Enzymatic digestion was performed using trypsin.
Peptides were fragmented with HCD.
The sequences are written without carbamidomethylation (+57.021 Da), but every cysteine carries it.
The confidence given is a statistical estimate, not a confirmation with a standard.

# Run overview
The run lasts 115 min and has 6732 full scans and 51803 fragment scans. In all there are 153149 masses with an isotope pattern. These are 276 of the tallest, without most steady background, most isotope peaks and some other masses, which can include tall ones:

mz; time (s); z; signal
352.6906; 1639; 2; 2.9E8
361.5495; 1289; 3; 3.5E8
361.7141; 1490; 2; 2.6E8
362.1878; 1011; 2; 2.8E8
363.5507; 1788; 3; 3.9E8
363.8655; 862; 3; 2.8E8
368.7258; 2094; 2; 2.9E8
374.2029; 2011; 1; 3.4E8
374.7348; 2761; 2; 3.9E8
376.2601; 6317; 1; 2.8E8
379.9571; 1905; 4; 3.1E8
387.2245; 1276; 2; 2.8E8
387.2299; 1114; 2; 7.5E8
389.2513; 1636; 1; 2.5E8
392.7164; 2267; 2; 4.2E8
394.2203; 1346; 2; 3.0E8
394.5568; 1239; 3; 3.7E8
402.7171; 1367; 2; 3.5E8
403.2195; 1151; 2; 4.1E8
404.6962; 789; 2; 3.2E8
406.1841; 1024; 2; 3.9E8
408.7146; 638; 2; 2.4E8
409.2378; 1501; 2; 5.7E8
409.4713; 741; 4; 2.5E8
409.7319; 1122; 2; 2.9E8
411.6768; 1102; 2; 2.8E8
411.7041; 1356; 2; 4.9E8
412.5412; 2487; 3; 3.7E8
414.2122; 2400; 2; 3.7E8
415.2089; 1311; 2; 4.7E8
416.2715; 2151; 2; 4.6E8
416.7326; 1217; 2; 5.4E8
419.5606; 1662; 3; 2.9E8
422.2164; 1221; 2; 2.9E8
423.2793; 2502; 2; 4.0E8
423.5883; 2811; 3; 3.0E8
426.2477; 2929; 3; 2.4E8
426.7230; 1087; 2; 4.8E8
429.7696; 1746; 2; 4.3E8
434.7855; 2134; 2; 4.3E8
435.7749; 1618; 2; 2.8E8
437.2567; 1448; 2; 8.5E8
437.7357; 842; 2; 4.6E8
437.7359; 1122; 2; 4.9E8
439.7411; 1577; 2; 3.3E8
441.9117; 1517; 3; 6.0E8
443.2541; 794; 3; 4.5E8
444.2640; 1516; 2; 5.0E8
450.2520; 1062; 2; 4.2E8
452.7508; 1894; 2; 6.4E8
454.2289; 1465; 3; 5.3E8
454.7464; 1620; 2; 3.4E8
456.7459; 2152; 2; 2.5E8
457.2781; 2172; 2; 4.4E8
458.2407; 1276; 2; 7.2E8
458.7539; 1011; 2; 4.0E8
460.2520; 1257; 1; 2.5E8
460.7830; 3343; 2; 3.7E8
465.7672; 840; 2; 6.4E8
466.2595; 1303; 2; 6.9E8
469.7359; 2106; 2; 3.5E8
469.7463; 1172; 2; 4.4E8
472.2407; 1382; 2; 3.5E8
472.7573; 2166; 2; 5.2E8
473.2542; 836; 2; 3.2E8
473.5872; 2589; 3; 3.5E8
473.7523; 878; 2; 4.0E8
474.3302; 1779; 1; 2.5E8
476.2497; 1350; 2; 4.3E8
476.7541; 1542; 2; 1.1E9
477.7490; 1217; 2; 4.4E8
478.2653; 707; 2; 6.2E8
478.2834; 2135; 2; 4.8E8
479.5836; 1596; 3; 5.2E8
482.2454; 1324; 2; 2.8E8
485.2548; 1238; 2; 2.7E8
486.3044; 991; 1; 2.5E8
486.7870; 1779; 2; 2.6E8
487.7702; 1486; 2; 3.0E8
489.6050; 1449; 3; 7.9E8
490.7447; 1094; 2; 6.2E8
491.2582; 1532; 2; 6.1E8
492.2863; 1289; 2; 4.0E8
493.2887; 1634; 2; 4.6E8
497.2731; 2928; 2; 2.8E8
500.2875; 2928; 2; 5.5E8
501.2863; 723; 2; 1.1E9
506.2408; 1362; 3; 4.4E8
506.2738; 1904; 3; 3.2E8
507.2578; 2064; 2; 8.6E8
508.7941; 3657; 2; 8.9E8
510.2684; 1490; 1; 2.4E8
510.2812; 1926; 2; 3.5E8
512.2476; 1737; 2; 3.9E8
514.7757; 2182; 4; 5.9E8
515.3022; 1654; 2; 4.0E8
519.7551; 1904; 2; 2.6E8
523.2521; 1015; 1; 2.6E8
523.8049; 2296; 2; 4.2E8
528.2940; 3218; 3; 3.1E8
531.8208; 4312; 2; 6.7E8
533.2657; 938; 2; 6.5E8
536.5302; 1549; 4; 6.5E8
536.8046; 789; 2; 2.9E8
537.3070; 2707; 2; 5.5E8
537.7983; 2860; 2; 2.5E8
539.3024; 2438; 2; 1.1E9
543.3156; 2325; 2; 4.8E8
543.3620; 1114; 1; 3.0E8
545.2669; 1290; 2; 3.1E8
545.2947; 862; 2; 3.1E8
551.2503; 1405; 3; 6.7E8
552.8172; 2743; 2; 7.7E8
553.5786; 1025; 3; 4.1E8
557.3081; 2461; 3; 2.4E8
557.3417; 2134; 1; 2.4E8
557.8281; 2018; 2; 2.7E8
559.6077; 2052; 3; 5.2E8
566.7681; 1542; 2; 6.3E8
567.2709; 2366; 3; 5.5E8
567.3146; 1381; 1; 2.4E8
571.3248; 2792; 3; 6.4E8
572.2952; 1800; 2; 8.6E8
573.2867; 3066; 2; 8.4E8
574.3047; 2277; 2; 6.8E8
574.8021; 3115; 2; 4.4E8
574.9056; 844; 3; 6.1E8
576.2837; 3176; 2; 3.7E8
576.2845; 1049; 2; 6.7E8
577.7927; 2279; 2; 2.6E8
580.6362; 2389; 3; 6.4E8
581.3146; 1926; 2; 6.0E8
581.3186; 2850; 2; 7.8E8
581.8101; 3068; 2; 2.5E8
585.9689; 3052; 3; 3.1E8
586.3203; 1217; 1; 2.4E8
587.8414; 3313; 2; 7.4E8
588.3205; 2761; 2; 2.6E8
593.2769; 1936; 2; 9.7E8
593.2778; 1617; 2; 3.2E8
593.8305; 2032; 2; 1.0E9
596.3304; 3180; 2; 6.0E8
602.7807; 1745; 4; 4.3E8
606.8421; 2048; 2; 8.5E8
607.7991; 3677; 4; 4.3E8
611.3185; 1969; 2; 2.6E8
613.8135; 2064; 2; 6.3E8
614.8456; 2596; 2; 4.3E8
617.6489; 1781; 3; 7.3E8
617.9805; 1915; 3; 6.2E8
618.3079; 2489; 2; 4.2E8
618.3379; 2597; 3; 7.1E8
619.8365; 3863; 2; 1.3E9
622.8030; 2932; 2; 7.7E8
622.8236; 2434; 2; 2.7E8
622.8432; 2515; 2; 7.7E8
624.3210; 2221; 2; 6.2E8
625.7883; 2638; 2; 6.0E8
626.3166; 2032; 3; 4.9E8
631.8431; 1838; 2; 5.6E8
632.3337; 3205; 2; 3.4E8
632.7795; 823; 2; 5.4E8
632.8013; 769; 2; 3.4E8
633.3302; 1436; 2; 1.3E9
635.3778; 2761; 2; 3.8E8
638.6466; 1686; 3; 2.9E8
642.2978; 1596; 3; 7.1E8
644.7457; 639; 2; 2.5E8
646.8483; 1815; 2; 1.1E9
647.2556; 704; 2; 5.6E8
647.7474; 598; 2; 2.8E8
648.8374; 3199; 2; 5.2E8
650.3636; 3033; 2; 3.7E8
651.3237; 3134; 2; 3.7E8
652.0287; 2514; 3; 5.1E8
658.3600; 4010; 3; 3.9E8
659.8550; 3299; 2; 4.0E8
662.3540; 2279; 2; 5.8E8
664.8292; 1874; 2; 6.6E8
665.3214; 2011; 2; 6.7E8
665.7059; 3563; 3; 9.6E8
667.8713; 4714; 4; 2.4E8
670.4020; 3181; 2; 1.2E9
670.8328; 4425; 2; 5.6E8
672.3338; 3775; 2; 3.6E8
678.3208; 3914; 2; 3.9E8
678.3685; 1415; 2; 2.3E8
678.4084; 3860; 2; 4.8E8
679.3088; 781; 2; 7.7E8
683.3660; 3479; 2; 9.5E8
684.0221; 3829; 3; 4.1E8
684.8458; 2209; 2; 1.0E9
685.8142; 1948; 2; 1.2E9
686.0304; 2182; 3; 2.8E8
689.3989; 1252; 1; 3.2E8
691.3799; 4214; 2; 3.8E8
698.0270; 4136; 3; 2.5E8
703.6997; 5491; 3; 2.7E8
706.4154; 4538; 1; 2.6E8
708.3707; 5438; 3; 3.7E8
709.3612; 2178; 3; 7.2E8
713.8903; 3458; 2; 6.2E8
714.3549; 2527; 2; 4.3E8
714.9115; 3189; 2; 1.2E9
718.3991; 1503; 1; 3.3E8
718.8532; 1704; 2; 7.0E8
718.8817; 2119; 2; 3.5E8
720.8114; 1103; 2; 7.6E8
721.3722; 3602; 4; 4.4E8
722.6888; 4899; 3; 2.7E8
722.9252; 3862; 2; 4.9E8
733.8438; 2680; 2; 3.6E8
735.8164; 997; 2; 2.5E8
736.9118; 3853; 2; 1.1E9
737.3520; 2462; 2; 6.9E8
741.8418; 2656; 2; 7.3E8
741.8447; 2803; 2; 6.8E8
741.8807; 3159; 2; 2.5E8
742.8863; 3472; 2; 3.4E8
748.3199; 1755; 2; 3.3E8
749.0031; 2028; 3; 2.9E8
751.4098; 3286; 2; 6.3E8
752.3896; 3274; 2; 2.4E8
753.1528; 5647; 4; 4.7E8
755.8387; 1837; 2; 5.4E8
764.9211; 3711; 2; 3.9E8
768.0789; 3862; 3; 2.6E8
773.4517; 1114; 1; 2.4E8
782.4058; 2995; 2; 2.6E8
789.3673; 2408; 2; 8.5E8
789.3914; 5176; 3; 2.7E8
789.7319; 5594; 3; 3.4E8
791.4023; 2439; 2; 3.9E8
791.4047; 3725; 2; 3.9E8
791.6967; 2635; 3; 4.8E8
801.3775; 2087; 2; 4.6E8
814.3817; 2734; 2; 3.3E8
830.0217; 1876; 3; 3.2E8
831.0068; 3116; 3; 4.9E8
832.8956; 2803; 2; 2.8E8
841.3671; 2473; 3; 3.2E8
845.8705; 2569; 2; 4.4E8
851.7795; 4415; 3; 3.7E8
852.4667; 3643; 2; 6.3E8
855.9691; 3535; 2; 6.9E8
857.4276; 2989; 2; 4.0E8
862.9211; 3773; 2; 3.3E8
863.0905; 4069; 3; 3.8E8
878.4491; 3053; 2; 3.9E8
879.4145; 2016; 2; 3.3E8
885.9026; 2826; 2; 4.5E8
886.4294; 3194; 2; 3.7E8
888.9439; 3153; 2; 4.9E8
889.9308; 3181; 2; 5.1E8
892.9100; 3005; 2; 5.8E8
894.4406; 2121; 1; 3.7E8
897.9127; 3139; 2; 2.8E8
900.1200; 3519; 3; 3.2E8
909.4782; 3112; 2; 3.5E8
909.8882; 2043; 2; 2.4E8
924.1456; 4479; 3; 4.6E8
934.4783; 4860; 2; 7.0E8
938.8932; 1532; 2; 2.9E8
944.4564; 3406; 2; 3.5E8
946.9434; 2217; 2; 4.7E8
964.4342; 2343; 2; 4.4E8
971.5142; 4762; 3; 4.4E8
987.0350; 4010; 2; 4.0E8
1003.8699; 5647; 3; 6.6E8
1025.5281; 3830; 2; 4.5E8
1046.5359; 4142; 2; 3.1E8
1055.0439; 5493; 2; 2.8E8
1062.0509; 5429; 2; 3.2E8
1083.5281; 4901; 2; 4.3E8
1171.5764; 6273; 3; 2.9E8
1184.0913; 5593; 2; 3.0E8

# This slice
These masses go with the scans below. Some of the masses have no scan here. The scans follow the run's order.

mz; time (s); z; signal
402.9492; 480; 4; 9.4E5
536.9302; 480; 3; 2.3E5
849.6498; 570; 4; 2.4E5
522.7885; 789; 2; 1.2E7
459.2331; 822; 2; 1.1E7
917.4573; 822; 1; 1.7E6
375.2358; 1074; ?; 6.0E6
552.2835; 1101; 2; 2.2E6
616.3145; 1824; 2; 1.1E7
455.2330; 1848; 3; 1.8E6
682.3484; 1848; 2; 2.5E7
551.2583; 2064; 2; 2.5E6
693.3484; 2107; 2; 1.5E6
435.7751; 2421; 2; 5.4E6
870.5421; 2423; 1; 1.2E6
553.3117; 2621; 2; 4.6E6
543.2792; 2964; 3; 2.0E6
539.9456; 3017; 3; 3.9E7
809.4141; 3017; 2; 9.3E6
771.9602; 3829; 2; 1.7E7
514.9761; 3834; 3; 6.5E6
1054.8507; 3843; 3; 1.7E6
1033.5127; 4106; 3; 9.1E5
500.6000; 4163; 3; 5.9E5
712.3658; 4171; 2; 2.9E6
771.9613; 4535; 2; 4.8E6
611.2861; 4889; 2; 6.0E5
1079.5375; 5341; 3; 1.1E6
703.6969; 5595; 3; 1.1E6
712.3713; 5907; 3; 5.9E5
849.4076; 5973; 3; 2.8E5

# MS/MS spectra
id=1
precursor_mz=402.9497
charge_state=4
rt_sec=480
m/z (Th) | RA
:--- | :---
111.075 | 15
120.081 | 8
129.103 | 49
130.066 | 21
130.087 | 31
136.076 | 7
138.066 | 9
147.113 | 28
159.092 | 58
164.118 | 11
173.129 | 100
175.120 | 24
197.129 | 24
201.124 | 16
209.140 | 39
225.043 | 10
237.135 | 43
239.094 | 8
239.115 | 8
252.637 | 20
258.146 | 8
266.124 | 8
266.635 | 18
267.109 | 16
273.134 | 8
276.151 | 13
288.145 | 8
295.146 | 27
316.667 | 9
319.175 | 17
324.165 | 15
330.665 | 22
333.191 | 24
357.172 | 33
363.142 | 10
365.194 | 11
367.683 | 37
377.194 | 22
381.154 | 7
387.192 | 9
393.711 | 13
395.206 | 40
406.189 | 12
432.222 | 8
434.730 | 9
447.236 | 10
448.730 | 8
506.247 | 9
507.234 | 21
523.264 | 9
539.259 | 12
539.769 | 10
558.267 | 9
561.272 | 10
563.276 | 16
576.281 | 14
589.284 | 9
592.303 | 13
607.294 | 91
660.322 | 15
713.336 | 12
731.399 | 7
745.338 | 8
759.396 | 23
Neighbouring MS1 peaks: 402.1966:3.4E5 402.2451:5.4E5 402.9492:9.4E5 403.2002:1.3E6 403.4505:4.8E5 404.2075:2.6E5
Sequence: HVSAHGAVHHENWK
Assignment confidence: 99%
Interpreted peaks: {"y1-H2O": 129.10, "y1-NH3": 130.09, "y1": 147.11, "imm W": 159.09, "a2": 209.14, "b2": 237.14, "int HE-CO": 239.12, "int VSA": 258.15, "int AHG": 266.12, "b5++": 266.64, "int HE": 267.11, "b6++": 295.15, "b3": 324.17, "b7++": 330.67, "y2": 333.19, "y5++": 357.17, "int HEN-H2O": 363.14, "int HGAV": 365.19, "b4-H2O": 377.19, "int HEN": 381.15, "b4": 395.21, "y3": 447.24, "b9++": 448.73, "y4-H2O": 558.27, "y4": 576.28, "b6": 589.28, "b7": 660.32, "y5": 713.34, "a8": 731.40, "b8": 759.40}

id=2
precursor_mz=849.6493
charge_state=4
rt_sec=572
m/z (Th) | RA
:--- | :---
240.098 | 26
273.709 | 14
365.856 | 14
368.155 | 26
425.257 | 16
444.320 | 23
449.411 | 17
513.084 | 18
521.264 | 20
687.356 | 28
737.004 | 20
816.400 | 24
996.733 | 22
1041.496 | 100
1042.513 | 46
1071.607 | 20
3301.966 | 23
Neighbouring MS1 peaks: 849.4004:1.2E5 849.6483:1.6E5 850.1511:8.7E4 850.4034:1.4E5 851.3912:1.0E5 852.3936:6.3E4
Sequence: unknown

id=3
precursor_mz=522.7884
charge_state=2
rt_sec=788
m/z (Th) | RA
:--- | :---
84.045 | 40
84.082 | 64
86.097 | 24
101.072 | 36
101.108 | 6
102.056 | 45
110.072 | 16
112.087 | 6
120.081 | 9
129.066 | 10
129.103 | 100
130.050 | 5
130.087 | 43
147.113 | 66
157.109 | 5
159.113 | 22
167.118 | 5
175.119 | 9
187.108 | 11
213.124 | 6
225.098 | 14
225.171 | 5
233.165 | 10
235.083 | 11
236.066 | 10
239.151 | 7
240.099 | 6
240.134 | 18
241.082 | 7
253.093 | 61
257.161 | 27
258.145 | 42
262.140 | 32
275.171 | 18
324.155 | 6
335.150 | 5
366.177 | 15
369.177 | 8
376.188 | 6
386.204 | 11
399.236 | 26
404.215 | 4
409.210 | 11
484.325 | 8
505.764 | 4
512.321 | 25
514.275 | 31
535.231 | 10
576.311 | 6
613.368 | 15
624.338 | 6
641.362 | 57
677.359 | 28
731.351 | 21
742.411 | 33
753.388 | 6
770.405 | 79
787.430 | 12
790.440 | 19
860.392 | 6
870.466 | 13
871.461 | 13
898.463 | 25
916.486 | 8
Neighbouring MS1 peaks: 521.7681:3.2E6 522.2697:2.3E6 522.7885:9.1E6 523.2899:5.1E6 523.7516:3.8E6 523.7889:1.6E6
Sequence: RLEIEEQK
Assignment confidence: 99%
Interpreted peaks: {"imm E-H2O": 84.05, "imm K-NH3": 84.08, "imm L/I": 86.10, "imm Q": 101.07, "imm K": 101.11, "imm E": 102.06, "imm R-NH3": 112.09, "y1-H2O": 129.10, "y1-NH3": 130.09, "y1": 147.11, "y2-H2O": 257.16, "y2-NH3": 258.15, "y2": 275.17, "y3-H2O": 386.20, "b3": 399.24, "y3": 404.22, "a4": 484.33, "b4": 512.32, "precursor-NH3++": 514.28, "a5": 613.37, "b5-NH3": 624.34, "b5": 641.36, "a6": 742.41, "b6": 770.41, "a7": 870.47, "b7": 898.46}
Another precursor seems to contribute: DHLTSLNSR/2 at m/z 521.77, with y1 175.12, b2 253.09, b3 366.18, y5 576.31, y6 677.36, y7 790.44

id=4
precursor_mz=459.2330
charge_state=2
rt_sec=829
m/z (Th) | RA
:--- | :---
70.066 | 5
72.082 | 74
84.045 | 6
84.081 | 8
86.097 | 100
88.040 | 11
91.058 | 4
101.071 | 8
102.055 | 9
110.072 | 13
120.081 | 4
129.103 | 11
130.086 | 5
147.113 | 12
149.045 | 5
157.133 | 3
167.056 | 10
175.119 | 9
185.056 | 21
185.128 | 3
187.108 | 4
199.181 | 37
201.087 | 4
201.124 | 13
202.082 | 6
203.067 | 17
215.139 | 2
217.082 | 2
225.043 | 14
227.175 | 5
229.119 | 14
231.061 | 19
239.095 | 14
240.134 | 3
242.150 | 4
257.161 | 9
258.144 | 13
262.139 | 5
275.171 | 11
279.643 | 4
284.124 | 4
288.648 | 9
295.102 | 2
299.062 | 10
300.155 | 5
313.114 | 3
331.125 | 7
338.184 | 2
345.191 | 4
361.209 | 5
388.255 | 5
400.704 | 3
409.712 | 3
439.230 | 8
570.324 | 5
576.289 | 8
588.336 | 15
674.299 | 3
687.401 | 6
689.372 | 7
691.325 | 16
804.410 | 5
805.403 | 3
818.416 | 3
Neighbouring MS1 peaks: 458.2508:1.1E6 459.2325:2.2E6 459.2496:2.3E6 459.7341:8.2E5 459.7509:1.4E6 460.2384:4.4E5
Sequence: DDVEAIQK
Assignment confidence: 99%
Interpreted peaks: {"imm V": 72.08, "imm E-H2O": 84.05, "imm K-NH3": 84.08, "imm L/I": 86.10, "a1": 88.04, "imm Q": 101.07, "imm E": 102.06, "y1-H2O": 129.10, "y1-NH3": 130.09, "y1": 147.11, "int AI-CO": 157.13, "int AI": 185.13, "int EA": 201.09, "int VE-CO": 201.12, "a2": 203.07, "int VE": 229.12, "b2": 231.06, "int IQ": 242.15, "y2-H2O": 257.16, "y2-NH3": 258.14, "y2": 275.17, "int VEA": 300.16, "y3": 388.26, "y5-H2O": 570.32, "y5": 588.34, "y6": 687.40}

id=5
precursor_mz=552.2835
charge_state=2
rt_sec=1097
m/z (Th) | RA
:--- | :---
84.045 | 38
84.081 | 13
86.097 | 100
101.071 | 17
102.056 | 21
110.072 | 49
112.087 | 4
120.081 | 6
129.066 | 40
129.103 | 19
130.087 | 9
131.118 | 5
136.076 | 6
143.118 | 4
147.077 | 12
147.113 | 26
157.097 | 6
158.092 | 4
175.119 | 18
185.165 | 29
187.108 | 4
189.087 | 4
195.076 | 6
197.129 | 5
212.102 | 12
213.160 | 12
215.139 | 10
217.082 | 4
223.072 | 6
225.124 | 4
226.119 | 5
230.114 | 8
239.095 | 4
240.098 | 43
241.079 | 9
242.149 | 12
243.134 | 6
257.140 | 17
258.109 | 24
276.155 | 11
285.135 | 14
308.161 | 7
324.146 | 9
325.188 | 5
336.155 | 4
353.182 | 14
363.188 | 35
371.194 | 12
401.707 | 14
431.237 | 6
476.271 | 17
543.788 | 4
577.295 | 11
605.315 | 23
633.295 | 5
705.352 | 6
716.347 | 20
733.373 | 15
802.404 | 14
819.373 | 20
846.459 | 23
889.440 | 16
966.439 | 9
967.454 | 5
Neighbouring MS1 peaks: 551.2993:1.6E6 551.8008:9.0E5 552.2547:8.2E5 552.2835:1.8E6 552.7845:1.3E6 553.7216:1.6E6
Sequence: EQLQEISEK
Assignment confidence: 99%
Interpreted peaks: {"imm E-H2O": 84.05, "imm K-NH3": 84.08, "imm L/I": 86.10, "imm Q": 101.07, "a1": 102.06, "y1-H2O": 129.10, "y1-NH3": 130.09, "y1": 147.11, "int SE-CO": 189.09, "int EI-CO": 215.14, "int SE": 217.08, "int EI-H2O": 225.12, "a2": 230.11, "b2-H2O": 240.10, "b2-NH3": 241.08, "int QL": 242.15, "int EI": 243.13, "b2": 258.11, "y2": 276.16, "b3-H2O": 353.18, "y3": 363.19, "b3": 371.19, "y4": 476.27, "y5": 605.32, "y6-NH3": 716.35, "y6": 733.37, "y7": 846.46}

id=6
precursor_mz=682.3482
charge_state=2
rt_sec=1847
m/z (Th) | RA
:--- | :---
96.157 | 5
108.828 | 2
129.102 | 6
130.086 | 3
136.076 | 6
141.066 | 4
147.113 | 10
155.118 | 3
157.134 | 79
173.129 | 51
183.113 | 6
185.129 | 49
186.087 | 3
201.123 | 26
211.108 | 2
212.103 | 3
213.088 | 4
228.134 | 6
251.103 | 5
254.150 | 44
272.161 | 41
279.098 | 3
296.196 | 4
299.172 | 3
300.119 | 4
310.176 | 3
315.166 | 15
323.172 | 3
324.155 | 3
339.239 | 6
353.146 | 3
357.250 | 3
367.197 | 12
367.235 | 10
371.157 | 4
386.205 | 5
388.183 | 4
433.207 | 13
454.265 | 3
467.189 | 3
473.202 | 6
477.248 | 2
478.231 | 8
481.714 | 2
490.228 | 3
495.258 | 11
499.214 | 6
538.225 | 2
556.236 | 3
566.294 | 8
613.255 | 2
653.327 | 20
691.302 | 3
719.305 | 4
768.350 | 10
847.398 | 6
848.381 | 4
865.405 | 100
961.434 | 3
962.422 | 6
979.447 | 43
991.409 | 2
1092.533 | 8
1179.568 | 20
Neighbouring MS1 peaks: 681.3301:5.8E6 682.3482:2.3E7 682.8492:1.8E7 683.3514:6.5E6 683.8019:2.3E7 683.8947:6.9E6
Sequence: AISINPDSAQGYK
Assignment confidence: 99%
Interpreted peaks: {"y1-H2O": 129.10, "y1-NH3": 130.09, "imm Y": 136.08, "y1": 147.11, "a2": 157.13, "int IS-CO": 173.13, "int IS-H2O": 183.11, "b2": 185.13, "int QG": 186.09, "int IS": 201.12, "int NP": 212.10, "int PD": 213.09, "int IN": 228.13, "b3-H2O": 254.15, "b3": 272.16, "int PDS": 300.12, "y2": 310.18, "int SIN": 315.17, "y3": 367.20, "b4-H2O": 367.24, "int PDSA": 371.16, "y8++": 433.21, "y4-H2O": 477.25, "y4-NH3": 478.23, "y9-NH3++": 481.71, "y9++": 490.23, "y4": 495.26, "int PDSAQ": 499.21, "int PDSAQG": 556.24, "y5": 566.29, "y6": 653.33, "y7": 768.35, "y8-H2O": 847.40, "y8-NH3": 848.38, "y8": 865.41, "y9-H2O": 961.43, "y9-NH3": 962.42, "y9": 979.45, "y10": 1092.53, "y11": 1179.57}

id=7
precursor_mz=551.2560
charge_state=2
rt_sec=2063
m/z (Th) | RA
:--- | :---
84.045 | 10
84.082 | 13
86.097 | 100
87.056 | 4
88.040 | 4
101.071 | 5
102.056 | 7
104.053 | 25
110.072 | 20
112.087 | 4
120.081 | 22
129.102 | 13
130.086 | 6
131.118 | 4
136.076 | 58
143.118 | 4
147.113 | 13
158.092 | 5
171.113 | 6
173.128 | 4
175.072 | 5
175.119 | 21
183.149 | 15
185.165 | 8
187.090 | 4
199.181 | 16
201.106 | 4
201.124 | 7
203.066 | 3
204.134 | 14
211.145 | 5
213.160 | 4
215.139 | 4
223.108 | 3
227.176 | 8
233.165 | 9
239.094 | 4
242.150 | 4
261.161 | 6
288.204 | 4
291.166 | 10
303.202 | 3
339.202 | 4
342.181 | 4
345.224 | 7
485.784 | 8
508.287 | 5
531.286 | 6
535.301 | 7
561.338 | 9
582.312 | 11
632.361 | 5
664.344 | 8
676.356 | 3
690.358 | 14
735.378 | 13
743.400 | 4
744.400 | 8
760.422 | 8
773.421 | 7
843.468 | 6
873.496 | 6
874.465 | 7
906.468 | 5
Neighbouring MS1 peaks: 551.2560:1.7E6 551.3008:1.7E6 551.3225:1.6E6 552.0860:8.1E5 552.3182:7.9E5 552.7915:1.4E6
Sequence: DSYAEFVNR with an M+1 precursor
Assignment confidence: 80%
Alternative assignments: none of these - 20%
Interpreted peaks: {"imm E-H2O": 84.05, "imm N": 87.06, "a1": 88.04, "imm E": 102.06, "imm R-NH3": 112.09, "imm F": 120.08, "imm Y": 136.08, "y1-NH3": 158.09, "a2": 175.07, "y1": 175.12, "b2": 203.07, "y4": 535.30, "y5": 664.34, "y6": 735.38}

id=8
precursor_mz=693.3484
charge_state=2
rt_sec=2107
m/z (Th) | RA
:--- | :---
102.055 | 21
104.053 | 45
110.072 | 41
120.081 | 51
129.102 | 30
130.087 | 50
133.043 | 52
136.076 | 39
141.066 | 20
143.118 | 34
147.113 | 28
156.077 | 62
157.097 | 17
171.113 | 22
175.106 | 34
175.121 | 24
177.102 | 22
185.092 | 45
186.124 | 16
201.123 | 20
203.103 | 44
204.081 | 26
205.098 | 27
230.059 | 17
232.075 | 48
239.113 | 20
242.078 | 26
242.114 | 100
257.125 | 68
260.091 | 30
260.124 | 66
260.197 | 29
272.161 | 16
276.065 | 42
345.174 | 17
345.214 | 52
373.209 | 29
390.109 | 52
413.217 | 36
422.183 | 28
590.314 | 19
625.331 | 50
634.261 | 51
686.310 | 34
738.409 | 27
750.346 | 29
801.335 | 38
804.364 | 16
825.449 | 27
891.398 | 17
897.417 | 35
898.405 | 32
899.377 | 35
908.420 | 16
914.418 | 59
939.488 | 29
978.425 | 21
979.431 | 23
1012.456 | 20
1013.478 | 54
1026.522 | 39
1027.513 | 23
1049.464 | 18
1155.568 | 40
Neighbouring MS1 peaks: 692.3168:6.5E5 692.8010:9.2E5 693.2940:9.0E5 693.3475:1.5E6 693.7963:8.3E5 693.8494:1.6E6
Sequence: TTGIVLDTGDGVTH
Assignment confidence: 99%
Interpreted peaks: {"imm H": 110.07, "y1": 156.08, "a2": 175.11, "b2-H2O": 185.09, "b2": 203.10, "y2-H2O": 239.11, "b3-H2O": 242.11, "y2": 257.13, "b3": 260.12, "int TGI": 272.16, "a4": 345.21, "b4": 373.21, "y4": 413.22, "y7": 686.31, "y8": 801.34, "y9": 914.42, "y10": 1013.48}

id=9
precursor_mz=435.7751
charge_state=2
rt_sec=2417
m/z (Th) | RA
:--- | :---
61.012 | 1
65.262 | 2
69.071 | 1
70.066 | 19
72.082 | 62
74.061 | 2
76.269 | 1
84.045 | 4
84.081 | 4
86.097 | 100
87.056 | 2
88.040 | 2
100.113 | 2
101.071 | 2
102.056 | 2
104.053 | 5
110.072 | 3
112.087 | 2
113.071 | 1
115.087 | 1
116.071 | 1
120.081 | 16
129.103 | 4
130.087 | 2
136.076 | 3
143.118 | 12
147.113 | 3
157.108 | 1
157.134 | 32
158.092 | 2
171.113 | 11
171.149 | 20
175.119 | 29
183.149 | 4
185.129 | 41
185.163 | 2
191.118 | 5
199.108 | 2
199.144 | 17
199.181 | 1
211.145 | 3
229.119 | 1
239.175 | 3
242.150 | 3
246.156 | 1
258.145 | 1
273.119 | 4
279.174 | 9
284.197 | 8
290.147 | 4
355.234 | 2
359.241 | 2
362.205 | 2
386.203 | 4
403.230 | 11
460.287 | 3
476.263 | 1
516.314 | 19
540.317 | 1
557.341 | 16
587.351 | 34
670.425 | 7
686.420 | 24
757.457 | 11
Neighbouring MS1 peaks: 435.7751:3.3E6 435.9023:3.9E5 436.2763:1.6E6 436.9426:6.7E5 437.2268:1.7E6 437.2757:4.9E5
Sequence: LAVAILDR
Assignment confidence: 99%
Interpreted peaks: {"imm V": 72.08, "imm L/I": 86.10, "imm D": 88.04, "imm R-NH3": 112.09, "int AV-CO": 143.12, "y1-H2O": 157.11, "a2": 157.13, "y1-NH3": 158.09, "int AV": 171.11, "y1": 175.12, "b2": 185.13, "int LD": 229.12, "int AVA": 242.15, "y2-NH3": 273.12, "b3": 284.20, "y2": 290.15, "b4": 355.23, "y3-NH3": 386.20, "y3": 403.23, "y4": 516.31, "y5": 587.35, "y6": 686.42, "y7": 757.46}
Another precursor seems to contribute: VVLPTIAR/2 at m/z 434.79, with b2 199.14, y2 246.16, y3 359.24, y4 460.29, y5 557.34, y6 670.43

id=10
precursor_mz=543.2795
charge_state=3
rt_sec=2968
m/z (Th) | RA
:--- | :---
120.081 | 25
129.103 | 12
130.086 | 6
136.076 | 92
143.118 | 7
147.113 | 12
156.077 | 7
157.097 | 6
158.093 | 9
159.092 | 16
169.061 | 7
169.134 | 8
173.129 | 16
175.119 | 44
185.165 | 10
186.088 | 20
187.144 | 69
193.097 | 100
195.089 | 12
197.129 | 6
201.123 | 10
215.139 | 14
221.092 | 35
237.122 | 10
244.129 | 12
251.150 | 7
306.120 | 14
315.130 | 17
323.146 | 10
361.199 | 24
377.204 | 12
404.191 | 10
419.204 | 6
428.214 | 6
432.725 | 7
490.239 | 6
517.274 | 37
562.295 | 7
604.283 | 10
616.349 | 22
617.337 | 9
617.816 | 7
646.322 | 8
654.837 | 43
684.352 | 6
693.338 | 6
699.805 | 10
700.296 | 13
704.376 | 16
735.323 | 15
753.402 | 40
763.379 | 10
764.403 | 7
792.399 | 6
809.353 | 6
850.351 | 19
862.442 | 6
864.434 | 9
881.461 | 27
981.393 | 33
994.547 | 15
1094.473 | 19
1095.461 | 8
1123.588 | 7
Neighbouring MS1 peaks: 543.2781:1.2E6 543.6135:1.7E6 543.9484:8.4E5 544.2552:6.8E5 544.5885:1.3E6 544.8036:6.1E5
Sequence: GYVGQELQHVLNDR
Assignment confidence: 99%
Interpreted peaks: {"int VG-CO": 129.10, "imm Y": 136.08, "int VG": 157.10, "y1-NH3": 158.09, "y1": 175.12, "int GQ": 186.09, "a2": 193.10, "b2": 221.09, "int GQE": 315.13, "y6++": 377.20, "y3": 404.19, "int GQEL": 428.21, "y7-NH3++": 432.73, "y4": 517.27, "y9++": 562.30, "y5": 616.35, "y10-NH3++": 617.82, "y11-NH3++": 646.32, "y11++": 654.84, "y12++": 704.38, "y6": 753.40, "y7-NH3": 864.43, "y7": 881.46, "y8": 994.55, "y9": 1123.59}

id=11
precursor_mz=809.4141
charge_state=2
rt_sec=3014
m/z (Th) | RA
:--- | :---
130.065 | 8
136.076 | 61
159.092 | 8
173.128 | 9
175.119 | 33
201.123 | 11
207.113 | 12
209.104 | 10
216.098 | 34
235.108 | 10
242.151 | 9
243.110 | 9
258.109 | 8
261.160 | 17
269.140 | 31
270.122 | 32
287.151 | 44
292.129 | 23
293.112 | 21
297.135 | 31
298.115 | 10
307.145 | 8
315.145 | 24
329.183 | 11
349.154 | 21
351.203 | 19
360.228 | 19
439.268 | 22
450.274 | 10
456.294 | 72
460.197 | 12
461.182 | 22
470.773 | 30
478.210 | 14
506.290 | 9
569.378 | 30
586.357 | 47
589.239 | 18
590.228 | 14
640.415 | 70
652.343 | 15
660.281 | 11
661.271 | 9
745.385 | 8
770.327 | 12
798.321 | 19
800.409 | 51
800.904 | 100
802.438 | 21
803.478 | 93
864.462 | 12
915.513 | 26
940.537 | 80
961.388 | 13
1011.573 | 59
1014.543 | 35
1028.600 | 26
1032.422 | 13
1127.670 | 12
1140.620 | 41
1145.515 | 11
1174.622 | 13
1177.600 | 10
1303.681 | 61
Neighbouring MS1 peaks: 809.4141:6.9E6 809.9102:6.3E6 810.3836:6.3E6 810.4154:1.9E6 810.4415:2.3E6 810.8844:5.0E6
Sequence: QWYEAHYALPLAR
Assignment confidence: 99%
Interpreted peaks: {"imm Y": 136.08, "imm W": 159.09, "y1": 175.12, "int YA-CO": 207.11, "int AH": 209.10, "int YA": 235.11, "a2": 287.15, "int YE": 293.11, "b2-H2O": 297.14, "b2": 315.15, "y4-NH3": 439.27, "y4": 456.29, "b3-H2O": 460.20, "b3-NH3": 461.18, "y8++": 470.77, "b3": 478.21, "y9++": 506.29, "y5": 569.38, "b4-H2O": 589.24, "b4-NH3": 590.23, "y6": 640.42, "y11++": 652.34, "b5-H2O": 660.28, "y12++": 745.39, "b6-NH3": 798.32, "precursor-H2O++": 800.41, "precursor-NH3++": 800.90, "y7": 803.48, "y8": 940.54, "b7-NH3": 961.39, "y9": 1011.57, "b8-NH3": 1032.42, "y10": 1140.62, "b9-NH3": 1145.52, "y11": 1303.68}

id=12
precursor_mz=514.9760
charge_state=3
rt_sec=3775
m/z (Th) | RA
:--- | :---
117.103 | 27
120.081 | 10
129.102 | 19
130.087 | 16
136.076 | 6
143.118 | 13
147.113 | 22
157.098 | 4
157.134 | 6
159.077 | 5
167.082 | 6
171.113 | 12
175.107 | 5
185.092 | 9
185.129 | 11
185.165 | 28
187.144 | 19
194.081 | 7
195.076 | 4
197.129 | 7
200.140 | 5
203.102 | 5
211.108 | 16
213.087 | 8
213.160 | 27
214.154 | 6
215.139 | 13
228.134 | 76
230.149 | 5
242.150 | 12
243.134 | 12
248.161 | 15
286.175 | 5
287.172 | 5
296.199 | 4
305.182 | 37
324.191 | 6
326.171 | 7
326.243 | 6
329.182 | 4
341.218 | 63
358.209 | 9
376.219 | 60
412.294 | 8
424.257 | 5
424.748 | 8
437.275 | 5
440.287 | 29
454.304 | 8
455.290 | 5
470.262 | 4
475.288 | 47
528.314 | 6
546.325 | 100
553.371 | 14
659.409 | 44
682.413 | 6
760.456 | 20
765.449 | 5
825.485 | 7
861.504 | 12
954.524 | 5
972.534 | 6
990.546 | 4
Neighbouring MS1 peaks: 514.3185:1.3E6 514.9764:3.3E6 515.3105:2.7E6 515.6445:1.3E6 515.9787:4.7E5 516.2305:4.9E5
Sequence: VQLVIETTLAVAGTK
Assignment confidence: 99%
Interpreted peaks: {"y1-H2O": 129.10, "y1-NH3": 130.09, "int AV-CO": 143.12, "y1": 147.11, "int LA-CO": 157.13, "int GT": 159.08, "int AV": 171.11, "int TT-CO": 175.11, "int TT-H2O": 185.09, "int LA": 185.13, "int LV-CO": 185.17, "int TL-CO": 187.14, "int TL-H2O": 197.13, "a2": 200.14, "int TT": 203.10, "b2-NH3": 211.11, "int LV": 213.16, "int QL-CO": 214.15, "int TL": 215.14, "b2": 228.13, "y2-H2O": 230.15, "int QL": 242.15, "int IE": 243.13, "y2": 248.16, "int TLA": 286.18, "y3-H2O": 287.17, "y3": 305.18, "b3-NH3": 324.19, "int LVI": 326.24, "int VAGT": 329.18, "b3": 341.22, "y4-H2O": 358.21, "y4": 376.22, "a4": 412.29, "b4": 440.29, "int QLVI": 454.30, "int LVIE": 455.29, "y5": 475.29, "y6-H2O": 528.31, "y6": 546.33, "b5": 553.37, "y7": 659.41, "b6": 682.41, "y8": 760.46, "b7-H2O": 765.45, "y9": 861.50, "y10-H2O": 972.53, "y10": 990.55}

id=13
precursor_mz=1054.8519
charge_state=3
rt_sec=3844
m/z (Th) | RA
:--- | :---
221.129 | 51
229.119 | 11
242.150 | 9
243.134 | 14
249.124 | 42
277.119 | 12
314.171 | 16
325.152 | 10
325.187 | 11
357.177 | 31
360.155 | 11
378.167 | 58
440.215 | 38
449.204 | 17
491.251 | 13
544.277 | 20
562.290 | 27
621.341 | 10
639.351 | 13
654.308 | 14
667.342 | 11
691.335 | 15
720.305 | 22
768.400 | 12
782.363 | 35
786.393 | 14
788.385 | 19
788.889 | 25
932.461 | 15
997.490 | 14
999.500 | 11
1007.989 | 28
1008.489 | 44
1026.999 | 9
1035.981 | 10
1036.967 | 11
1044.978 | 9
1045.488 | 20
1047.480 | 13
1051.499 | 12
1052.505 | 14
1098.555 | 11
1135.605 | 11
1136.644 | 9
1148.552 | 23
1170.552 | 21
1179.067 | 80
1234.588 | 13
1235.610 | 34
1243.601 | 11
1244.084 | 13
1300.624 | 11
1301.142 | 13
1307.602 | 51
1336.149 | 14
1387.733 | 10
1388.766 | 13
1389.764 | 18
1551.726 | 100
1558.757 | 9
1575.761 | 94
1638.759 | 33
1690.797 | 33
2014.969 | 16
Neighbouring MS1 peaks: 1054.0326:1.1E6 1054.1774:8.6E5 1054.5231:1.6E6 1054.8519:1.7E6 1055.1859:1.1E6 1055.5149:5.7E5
Sequence: TFEIALEPASSPNIDPNEHTTQFMTITR with an M+2 precursor
Assignment confidence: 99%
Interpreted peaks: {"a2": 221.13, "int ID": 229.12, "int EI": 243.13, "b2": 249.12, "int FE": 277.12, "int EIA": 314.17, "int PNI": 325.19, "b3-H2O": 360.16, "b3": 378.17, "int PNID": 440.22, "b4": 491.25, "b5-H2O": 544.28, "b5": 562.29, "y5": 621.34, "y6": 768.40, "y13++": 788.39, "y13++ isotope": 788.89, "y17++": 1007.99, "y17++ isotope": 1008.49, "y18++": 1051.50, "y9": 1098.56, "y21-NH3++": 1170.55, "y21++": 1179.07, "y22-H2O++": 1234.59, "y10": 1235.61, "y13": 1575.76, "y14": 1690.80, "y17": 2014.97}

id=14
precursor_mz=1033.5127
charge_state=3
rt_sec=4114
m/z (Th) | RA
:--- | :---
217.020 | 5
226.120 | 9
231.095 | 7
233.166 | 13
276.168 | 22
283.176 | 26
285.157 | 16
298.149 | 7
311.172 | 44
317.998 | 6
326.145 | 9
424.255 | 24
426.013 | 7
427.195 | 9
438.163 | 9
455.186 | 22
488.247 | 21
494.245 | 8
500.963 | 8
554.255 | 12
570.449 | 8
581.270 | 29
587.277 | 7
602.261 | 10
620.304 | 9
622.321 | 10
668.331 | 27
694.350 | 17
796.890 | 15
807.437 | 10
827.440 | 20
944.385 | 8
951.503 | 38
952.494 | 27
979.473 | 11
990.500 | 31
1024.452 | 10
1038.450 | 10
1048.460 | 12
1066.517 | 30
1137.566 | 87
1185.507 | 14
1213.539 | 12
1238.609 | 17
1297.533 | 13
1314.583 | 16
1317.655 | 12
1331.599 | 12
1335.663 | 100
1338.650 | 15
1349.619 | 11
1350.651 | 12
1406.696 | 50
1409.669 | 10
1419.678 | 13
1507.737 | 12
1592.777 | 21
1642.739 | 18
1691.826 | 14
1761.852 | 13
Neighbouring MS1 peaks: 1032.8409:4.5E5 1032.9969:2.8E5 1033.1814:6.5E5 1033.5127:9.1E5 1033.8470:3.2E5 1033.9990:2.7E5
Sequence: FLGLSTHAYFPNNEVAPTADGSLISTMSR with an M+2 precursor
Assignment confidence: 90%
Interpreted peaks: {"a2": 233.17, "int STH": 326.15, "int PNNE": 455.19, "y4": 494.25, "int PNNEV": 554.26, "y5": 581.27, "y13++": 668.33, "y6": 694.35, "y7": 807.44, "b8": 827.44, "y9": 951.50, "b9": 990.50, "y10": 1066.52, "b10": 1137.57, "y12": 1238.61, "y13-H2O": 1317.66, "y13": 1335.66, "y14": 1406.70, "b27-NH3++": 1409.67, "b16": 1761.85}

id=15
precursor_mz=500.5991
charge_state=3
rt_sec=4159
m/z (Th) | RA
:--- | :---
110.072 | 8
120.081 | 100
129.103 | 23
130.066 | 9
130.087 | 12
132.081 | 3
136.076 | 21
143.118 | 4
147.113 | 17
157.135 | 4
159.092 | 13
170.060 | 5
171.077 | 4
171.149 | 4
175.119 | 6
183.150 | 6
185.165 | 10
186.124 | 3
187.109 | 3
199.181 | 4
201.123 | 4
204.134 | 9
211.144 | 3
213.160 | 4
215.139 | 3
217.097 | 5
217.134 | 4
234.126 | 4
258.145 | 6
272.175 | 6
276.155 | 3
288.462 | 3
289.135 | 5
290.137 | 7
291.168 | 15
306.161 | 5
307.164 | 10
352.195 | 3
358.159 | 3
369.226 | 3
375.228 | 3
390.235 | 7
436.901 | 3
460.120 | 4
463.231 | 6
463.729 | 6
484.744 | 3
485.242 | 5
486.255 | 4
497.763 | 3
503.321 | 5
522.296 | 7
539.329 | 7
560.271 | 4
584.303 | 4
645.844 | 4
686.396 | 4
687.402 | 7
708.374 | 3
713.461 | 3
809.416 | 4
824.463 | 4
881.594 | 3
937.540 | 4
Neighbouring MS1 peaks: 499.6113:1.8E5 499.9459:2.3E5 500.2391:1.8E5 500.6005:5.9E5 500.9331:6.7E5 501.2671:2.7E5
Sequence: IVYSDLTWFVEK
Assignment confidence: 99%
Interpreted peaks: {"imm F": 120.08, "y1-H2O": 129.10, "y2-NH3++": 130.07, "y1-NH3": 130.09, "imm Y": 136.08, "y1": 147.11, "imm W": 159.09, "a2": 185.17, "b2": 213.16, "int LT": 215.14, "y2-H2O": 258.15, "y2": 276.16, "y3": 375.23, "y4": 522.30, "b5-H2O": 560.27, "y5": 708.37, "y6": 809.42}

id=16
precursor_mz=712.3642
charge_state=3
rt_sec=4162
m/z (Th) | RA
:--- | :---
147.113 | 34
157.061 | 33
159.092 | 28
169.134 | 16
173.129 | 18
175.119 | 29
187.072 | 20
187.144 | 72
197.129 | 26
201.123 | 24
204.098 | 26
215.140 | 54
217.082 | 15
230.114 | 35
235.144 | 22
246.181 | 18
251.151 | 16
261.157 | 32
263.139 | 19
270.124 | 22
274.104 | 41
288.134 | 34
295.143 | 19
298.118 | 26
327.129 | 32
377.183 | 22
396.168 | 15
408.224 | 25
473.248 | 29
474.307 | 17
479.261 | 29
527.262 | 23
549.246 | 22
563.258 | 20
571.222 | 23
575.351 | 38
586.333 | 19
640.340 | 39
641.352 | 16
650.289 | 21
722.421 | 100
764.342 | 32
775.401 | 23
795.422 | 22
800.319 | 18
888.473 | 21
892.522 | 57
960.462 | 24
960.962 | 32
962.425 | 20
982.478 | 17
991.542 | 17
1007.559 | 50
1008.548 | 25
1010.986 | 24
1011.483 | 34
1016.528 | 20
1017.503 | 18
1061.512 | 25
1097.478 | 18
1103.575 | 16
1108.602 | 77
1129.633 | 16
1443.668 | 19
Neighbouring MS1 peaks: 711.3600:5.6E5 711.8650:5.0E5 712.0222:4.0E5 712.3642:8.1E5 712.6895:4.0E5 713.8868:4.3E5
Sequence: no reliable match

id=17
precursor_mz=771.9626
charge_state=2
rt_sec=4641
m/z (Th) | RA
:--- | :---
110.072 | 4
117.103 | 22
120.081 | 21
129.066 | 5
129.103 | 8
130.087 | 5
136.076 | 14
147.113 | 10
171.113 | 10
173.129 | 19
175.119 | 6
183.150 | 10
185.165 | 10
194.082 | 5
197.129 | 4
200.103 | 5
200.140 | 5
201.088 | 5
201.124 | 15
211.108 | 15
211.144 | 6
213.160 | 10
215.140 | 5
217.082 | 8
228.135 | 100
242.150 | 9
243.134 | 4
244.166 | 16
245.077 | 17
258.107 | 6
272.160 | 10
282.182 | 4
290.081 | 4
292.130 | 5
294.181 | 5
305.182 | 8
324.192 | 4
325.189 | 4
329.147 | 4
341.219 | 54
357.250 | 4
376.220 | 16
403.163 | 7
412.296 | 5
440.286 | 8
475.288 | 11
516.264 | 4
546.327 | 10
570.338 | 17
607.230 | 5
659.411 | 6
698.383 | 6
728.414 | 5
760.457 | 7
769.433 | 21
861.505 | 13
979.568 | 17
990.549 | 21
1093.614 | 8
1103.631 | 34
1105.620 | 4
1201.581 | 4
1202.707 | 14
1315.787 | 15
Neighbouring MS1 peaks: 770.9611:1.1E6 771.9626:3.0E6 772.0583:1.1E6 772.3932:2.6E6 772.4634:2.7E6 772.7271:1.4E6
Same neutral mass as scan 12, at another charge, but 14 min later. The peaks in common include scan 12's y3, y4, y5, y6, y7, y8, y9 and y10.
Sequence: VQLVIETTLAVAGTK
Assignment confidence: 99%
Interpreted peaks: {"int AG": 129.07, "y1-H2O": 129.10, "y1-NH3": 130.09, "y1": 147.11, "int AV": 171.11, "int LV-CO": 185.17, "int TL-H2O": 197.13, "a2": 200.14, "b2-NH3": 211.11, "int LV": 213.16, "int TL": 215.14, "b2": 228.14, "int QL": 242.15, "int IE": 243.13, "y3": 305.18, "b3-NH3": 324.19, "b3": 341.22, "y4": 376.22, "b4": 440.29, "y5": 475.29, "y6": 546.33, "y7": 659.41, "y8": 760.46, "y9": 861.51, "y10": 990.55, "y11": 1103.63, "y12": 1202.71, "y13": 1315.79}
Another precursor seems to contribute: DEYQALCELVNPIAQPLANR/3 at m/z 772.06, with y1 175.12, b2 245.08, y5 570.34, y7 769.43, y9 979.57, y10 1093.61

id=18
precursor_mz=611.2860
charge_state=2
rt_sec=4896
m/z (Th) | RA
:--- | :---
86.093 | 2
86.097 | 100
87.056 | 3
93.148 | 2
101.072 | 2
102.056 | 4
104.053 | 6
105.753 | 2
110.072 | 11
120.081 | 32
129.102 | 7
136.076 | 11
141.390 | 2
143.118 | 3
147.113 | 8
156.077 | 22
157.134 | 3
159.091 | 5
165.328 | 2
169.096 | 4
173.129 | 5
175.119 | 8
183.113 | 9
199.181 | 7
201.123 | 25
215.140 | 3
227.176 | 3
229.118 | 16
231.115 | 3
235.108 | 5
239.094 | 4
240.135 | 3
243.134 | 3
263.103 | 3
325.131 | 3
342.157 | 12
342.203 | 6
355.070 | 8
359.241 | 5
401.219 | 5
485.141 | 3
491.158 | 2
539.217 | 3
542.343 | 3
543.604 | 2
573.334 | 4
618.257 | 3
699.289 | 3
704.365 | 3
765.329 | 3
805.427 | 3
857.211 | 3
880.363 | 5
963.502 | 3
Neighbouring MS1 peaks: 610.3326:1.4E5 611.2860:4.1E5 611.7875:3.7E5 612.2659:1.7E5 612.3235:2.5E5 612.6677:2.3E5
Sequence: LDLDFFEWH
Assignment confidence: 99%
Interpreted peaks: {"imm L/I": 86.10, "imm E": 102.06, "imm H": 110.07, "imm F": 120.08, "y1": 156.08, "imm W": 159.09, "a2": 201.12, "b2": 229.12, "int DF-CO": 235.11, "int DF": 263.10, "y2": 342.16, "b3": 342.20, "int DFFE": 539.22, "y5": 765.33, "y6": 880.36}

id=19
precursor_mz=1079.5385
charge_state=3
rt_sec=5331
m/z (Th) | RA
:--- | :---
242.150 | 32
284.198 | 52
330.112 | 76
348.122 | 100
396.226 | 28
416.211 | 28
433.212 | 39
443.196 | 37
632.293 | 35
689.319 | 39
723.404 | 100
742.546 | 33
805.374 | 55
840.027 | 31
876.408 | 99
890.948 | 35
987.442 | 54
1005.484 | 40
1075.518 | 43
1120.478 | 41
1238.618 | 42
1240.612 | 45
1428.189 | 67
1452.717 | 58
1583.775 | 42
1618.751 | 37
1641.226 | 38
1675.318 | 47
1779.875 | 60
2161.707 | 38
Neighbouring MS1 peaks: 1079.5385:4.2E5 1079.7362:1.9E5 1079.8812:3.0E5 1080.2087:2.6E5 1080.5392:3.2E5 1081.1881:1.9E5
Sequence: GENVSTTEVEGILQPVMDVEDATVYGVTVGK
Assignment confidence: 60%
Alternative assignments: none of these - 40%
Interpreted peaks: {"int GIL": 284.20, "int PVMD": 443.20, "b7": 689.32, "y7": 723.40, "y12": 1238.62, "y14": 1452.72, "y15": 1583.78, "y17": 1779.88}

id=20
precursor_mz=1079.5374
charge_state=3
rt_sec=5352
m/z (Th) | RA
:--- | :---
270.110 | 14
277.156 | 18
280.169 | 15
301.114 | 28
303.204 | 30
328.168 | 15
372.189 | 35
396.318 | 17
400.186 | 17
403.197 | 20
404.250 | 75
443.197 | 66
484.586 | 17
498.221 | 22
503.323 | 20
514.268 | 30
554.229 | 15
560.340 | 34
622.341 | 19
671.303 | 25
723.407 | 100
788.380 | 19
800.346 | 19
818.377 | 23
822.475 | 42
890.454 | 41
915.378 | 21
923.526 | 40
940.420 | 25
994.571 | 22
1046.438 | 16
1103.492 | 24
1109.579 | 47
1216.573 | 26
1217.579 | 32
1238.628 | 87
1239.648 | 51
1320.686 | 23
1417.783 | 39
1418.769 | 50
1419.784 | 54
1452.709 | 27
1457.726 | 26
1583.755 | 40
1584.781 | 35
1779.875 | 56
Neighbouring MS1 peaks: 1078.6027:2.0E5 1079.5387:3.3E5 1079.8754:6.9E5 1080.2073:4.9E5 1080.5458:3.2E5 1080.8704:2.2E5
Sequence: GENVSTTEVEGILQPVMDVEDATVYGVTVGK
Assignment confidence: 99%
Interpreted peaks: {"b3": 301.11, "y3": 303.20, "int PVM": 328.17, "a4": 372.19, "b4": 400.19, "y4": 404.25, "int PVMD": 443.20, "y5": 503.32, "y6": 560.34, "b7-H2O": 671.30, "y7": 723.41, "b8-H2O": 800.35, "y8": 822.48, "y17++": 890.45, "y9": 923.53, "y10": 994.57, "b11": 1103.49, "y11": 1109.58, "b12": 1216.57, "b12 isotope": 1217.58, "y12": 1238.63, "y13-NH3": 1320.69, "y14": 1452.71, "b14": 1457.73, "y15": 1583.76, "y17": 1779.88}

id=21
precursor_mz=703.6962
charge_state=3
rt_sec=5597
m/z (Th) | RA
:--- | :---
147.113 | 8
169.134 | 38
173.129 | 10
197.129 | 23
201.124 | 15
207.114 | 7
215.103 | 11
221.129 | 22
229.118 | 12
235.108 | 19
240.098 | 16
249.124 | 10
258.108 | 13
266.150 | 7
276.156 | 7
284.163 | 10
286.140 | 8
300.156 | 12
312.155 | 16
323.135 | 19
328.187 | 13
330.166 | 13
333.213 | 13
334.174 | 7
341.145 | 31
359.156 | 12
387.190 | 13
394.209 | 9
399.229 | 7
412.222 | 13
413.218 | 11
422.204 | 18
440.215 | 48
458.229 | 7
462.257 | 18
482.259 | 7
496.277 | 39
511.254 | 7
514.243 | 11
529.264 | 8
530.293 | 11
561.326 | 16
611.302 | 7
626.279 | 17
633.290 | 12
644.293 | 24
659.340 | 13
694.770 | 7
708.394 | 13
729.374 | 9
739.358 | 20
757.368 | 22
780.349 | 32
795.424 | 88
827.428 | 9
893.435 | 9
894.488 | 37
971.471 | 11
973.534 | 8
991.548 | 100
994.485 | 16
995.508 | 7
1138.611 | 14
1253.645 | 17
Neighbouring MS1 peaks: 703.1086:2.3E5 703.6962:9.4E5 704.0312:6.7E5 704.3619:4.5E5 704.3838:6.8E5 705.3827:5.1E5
Sequence: EQTVADLVDFPVSFVESVK
Assignment confidence: 99%
Interpreted peaks: {"y1": 147.11, "int PV-CO": 169.13, "int TV-CO": 173.13, "int PV": 197.13, "int TV": 201.12, "int SF-CO": 207.11, "int VD": 215.10, "int DL": 229.12, "int SF": 235.11, "b2-H2O": 240.10, "b2": 258.11, "int PVS-H2O": 266.15, "int PVS": 284.16, "int VAD": 286.14, "int ADL": 300.16, "int DLV": 328.19, "y3": 333.21, "int VSF": 334.17, "b3-H2O": 341.15, "b3": 359.16, "int TVAD": 387.19, "b4-H2O": 440.22, "b4": 458.23, "y4": 462.26, "y9++": 496.28, "b5-H2O": 511.25, "b5": 529.26, "y5": 561.33, "b6-H2O": 626.28, "b6": 644.29, "int PVSFVE": 659.34, "y6": 708.39, "a7": 729.37, "b7-H2O": 739.36, "b7": 757.37, "y7": 795.42, "y8": 894.49, "b9": 971.47, "y9-H2O": 973.53, "y9": 991.55, "y10": 1138.61, "y11": 1253.65}

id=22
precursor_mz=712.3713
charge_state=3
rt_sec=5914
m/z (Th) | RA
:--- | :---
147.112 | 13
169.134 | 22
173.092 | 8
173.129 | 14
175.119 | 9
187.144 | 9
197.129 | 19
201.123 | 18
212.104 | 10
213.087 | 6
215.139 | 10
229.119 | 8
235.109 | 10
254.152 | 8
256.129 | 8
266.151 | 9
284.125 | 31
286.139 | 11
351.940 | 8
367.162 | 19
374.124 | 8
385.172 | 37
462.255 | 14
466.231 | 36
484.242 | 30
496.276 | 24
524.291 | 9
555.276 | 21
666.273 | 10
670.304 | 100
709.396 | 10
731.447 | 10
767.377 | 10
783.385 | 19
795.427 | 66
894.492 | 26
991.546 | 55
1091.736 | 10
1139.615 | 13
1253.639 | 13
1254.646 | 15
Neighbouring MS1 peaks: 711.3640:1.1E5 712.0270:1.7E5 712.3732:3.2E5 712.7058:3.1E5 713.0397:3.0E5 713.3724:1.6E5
Relative to scan 21, this peptide measures about 26.03 Da heavier. The peaks in common include that scan's y1, y4, y7, y8, y9, y9++ and y11. Moved by the same mass: that scan's b3 to 385.17, b4 to 484.24, b5 to 555.28, b6 to 670.30, b7 to 783.39.
Sequence: [Delta:H(2)C(2)]-EQTVADLVDFPVSFVESVK
Assignment confidence: 90%
Interpreted peaks: {"y1": 147.11, "int PV-CO": 169.13, "int TV-CO": 173.13, "int PV": 197.13, "int TV": 201.12, "int DL": 229.12, "int SF": 235.11, "a2": 256.13, "b2": 284.13, "int VAD": 286.14, "b3-H2O": 367.16, "b3": 385.17, "y4": 462.26, "b4-H2O": 466.23, "b4": 484.24, "y9++": 496.28, "b5": 555.28, "b6": 670.30, "b7": 783.39, "y7": 795.43, "y8": 894.49, "y9": 991.55, "y11": 1253.64, "y11 isotope": 1254.65}

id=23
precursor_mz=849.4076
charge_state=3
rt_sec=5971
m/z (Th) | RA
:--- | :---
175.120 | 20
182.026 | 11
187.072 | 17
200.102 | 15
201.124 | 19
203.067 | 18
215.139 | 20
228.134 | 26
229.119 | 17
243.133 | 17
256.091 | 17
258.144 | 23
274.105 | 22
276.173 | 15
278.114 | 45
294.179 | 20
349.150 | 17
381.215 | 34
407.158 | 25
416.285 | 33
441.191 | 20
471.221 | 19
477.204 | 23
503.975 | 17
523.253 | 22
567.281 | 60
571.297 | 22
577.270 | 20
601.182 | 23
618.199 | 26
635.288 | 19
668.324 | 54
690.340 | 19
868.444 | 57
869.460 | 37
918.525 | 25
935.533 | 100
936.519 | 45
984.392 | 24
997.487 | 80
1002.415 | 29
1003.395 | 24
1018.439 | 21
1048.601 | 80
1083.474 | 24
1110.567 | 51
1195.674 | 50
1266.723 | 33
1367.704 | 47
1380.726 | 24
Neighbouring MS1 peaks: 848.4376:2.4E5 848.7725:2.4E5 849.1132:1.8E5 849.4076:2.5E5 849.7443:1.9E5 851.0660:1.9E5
Sequence: SDADNDVEGVYNAFINEYLGLVK with an M+1 precursor
Assignment confidence: 65%
Alternative assignments: SDADNDVEGVYN[Deamidated]AFINEYLGLVK - 25%
The 1 Da shift has two readings: isotope or deamidation.
Interpreted peaks under the best match: {"b2": 203.07, "b3-H2O": 256.09, "b3": 274.11, "int YNA": 349.15, "int NEY": 407.16, "y4": 416.29, "b6-NH3": 601.18, "b6": 618.20, "y8": 935.53, "b10-H2O": 984.39, "b10": 1002.42, "y9": 1048.60, "y10": 1195.67, "y11": 1266.72, "y12": 1380.73}

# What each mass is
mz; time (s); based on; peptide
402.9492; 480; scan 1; HVSAHGAVHHENWK
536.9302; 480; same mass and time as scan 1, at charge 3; HVSAHGAVHHENWK
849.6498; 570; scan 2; unknown
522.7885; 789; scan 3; RLEIEEQK
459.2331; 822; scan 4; DDVEAIQK
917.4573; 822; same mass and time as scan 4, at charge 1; DDVEAIQK
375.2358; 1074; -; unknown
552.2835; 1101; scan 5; EQLQEISEK
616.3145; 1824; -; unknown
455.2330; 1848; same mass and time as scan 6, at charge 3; AISINPDSAQGYK
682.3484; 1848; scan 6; AISINPDSAQGYK
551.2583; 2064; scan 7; DSYAEFVNR with an M+1 precursor (uncertain)
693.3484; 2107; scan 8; TTGIVLDTGDGVTH
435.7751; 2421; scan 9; LAVAILDR
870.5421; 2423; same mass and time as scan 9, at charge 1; LAVAILDR
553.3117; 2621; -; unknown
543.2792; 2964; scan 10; GYVGQELQHVLNDR
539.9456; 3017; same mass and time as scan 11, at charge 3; QWYEAHYALPLAR
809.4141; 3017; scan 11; QWYEAHYALPLAR
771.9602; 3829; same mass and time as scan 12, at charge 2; VQLVIETTLAVAGTK
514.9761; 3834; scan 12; VQLVIETTLAVAGTK
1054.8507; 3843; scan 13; TFEIALEPASSPNIDPNEHTTQFMTITR with an M+2 precursor
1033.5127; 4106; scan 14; FLGLSTHAYFPNNEVAPTADGSLISTMSR with an M+2 precursor
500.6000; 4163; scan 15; IVYSDLTWFVEK
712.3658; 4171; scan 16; unknown
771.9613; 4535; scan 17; VQLVIETTLAVAGTK
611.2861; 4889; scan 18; LDLDFFEWH
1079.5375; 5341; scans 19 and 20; GENVSTTEVEGILQPVMDVEDATVYGVTVGK
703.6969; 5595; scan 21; EQTVADLVDFPVSFVESVK
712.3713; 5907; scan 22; [Delta:H(2)C(2)]-EQTVADLVDFPVSFVESVK
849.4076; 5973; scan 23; SDADNDVEGVYNAFINEYLGLVK with an M+1 precursor (uncertain)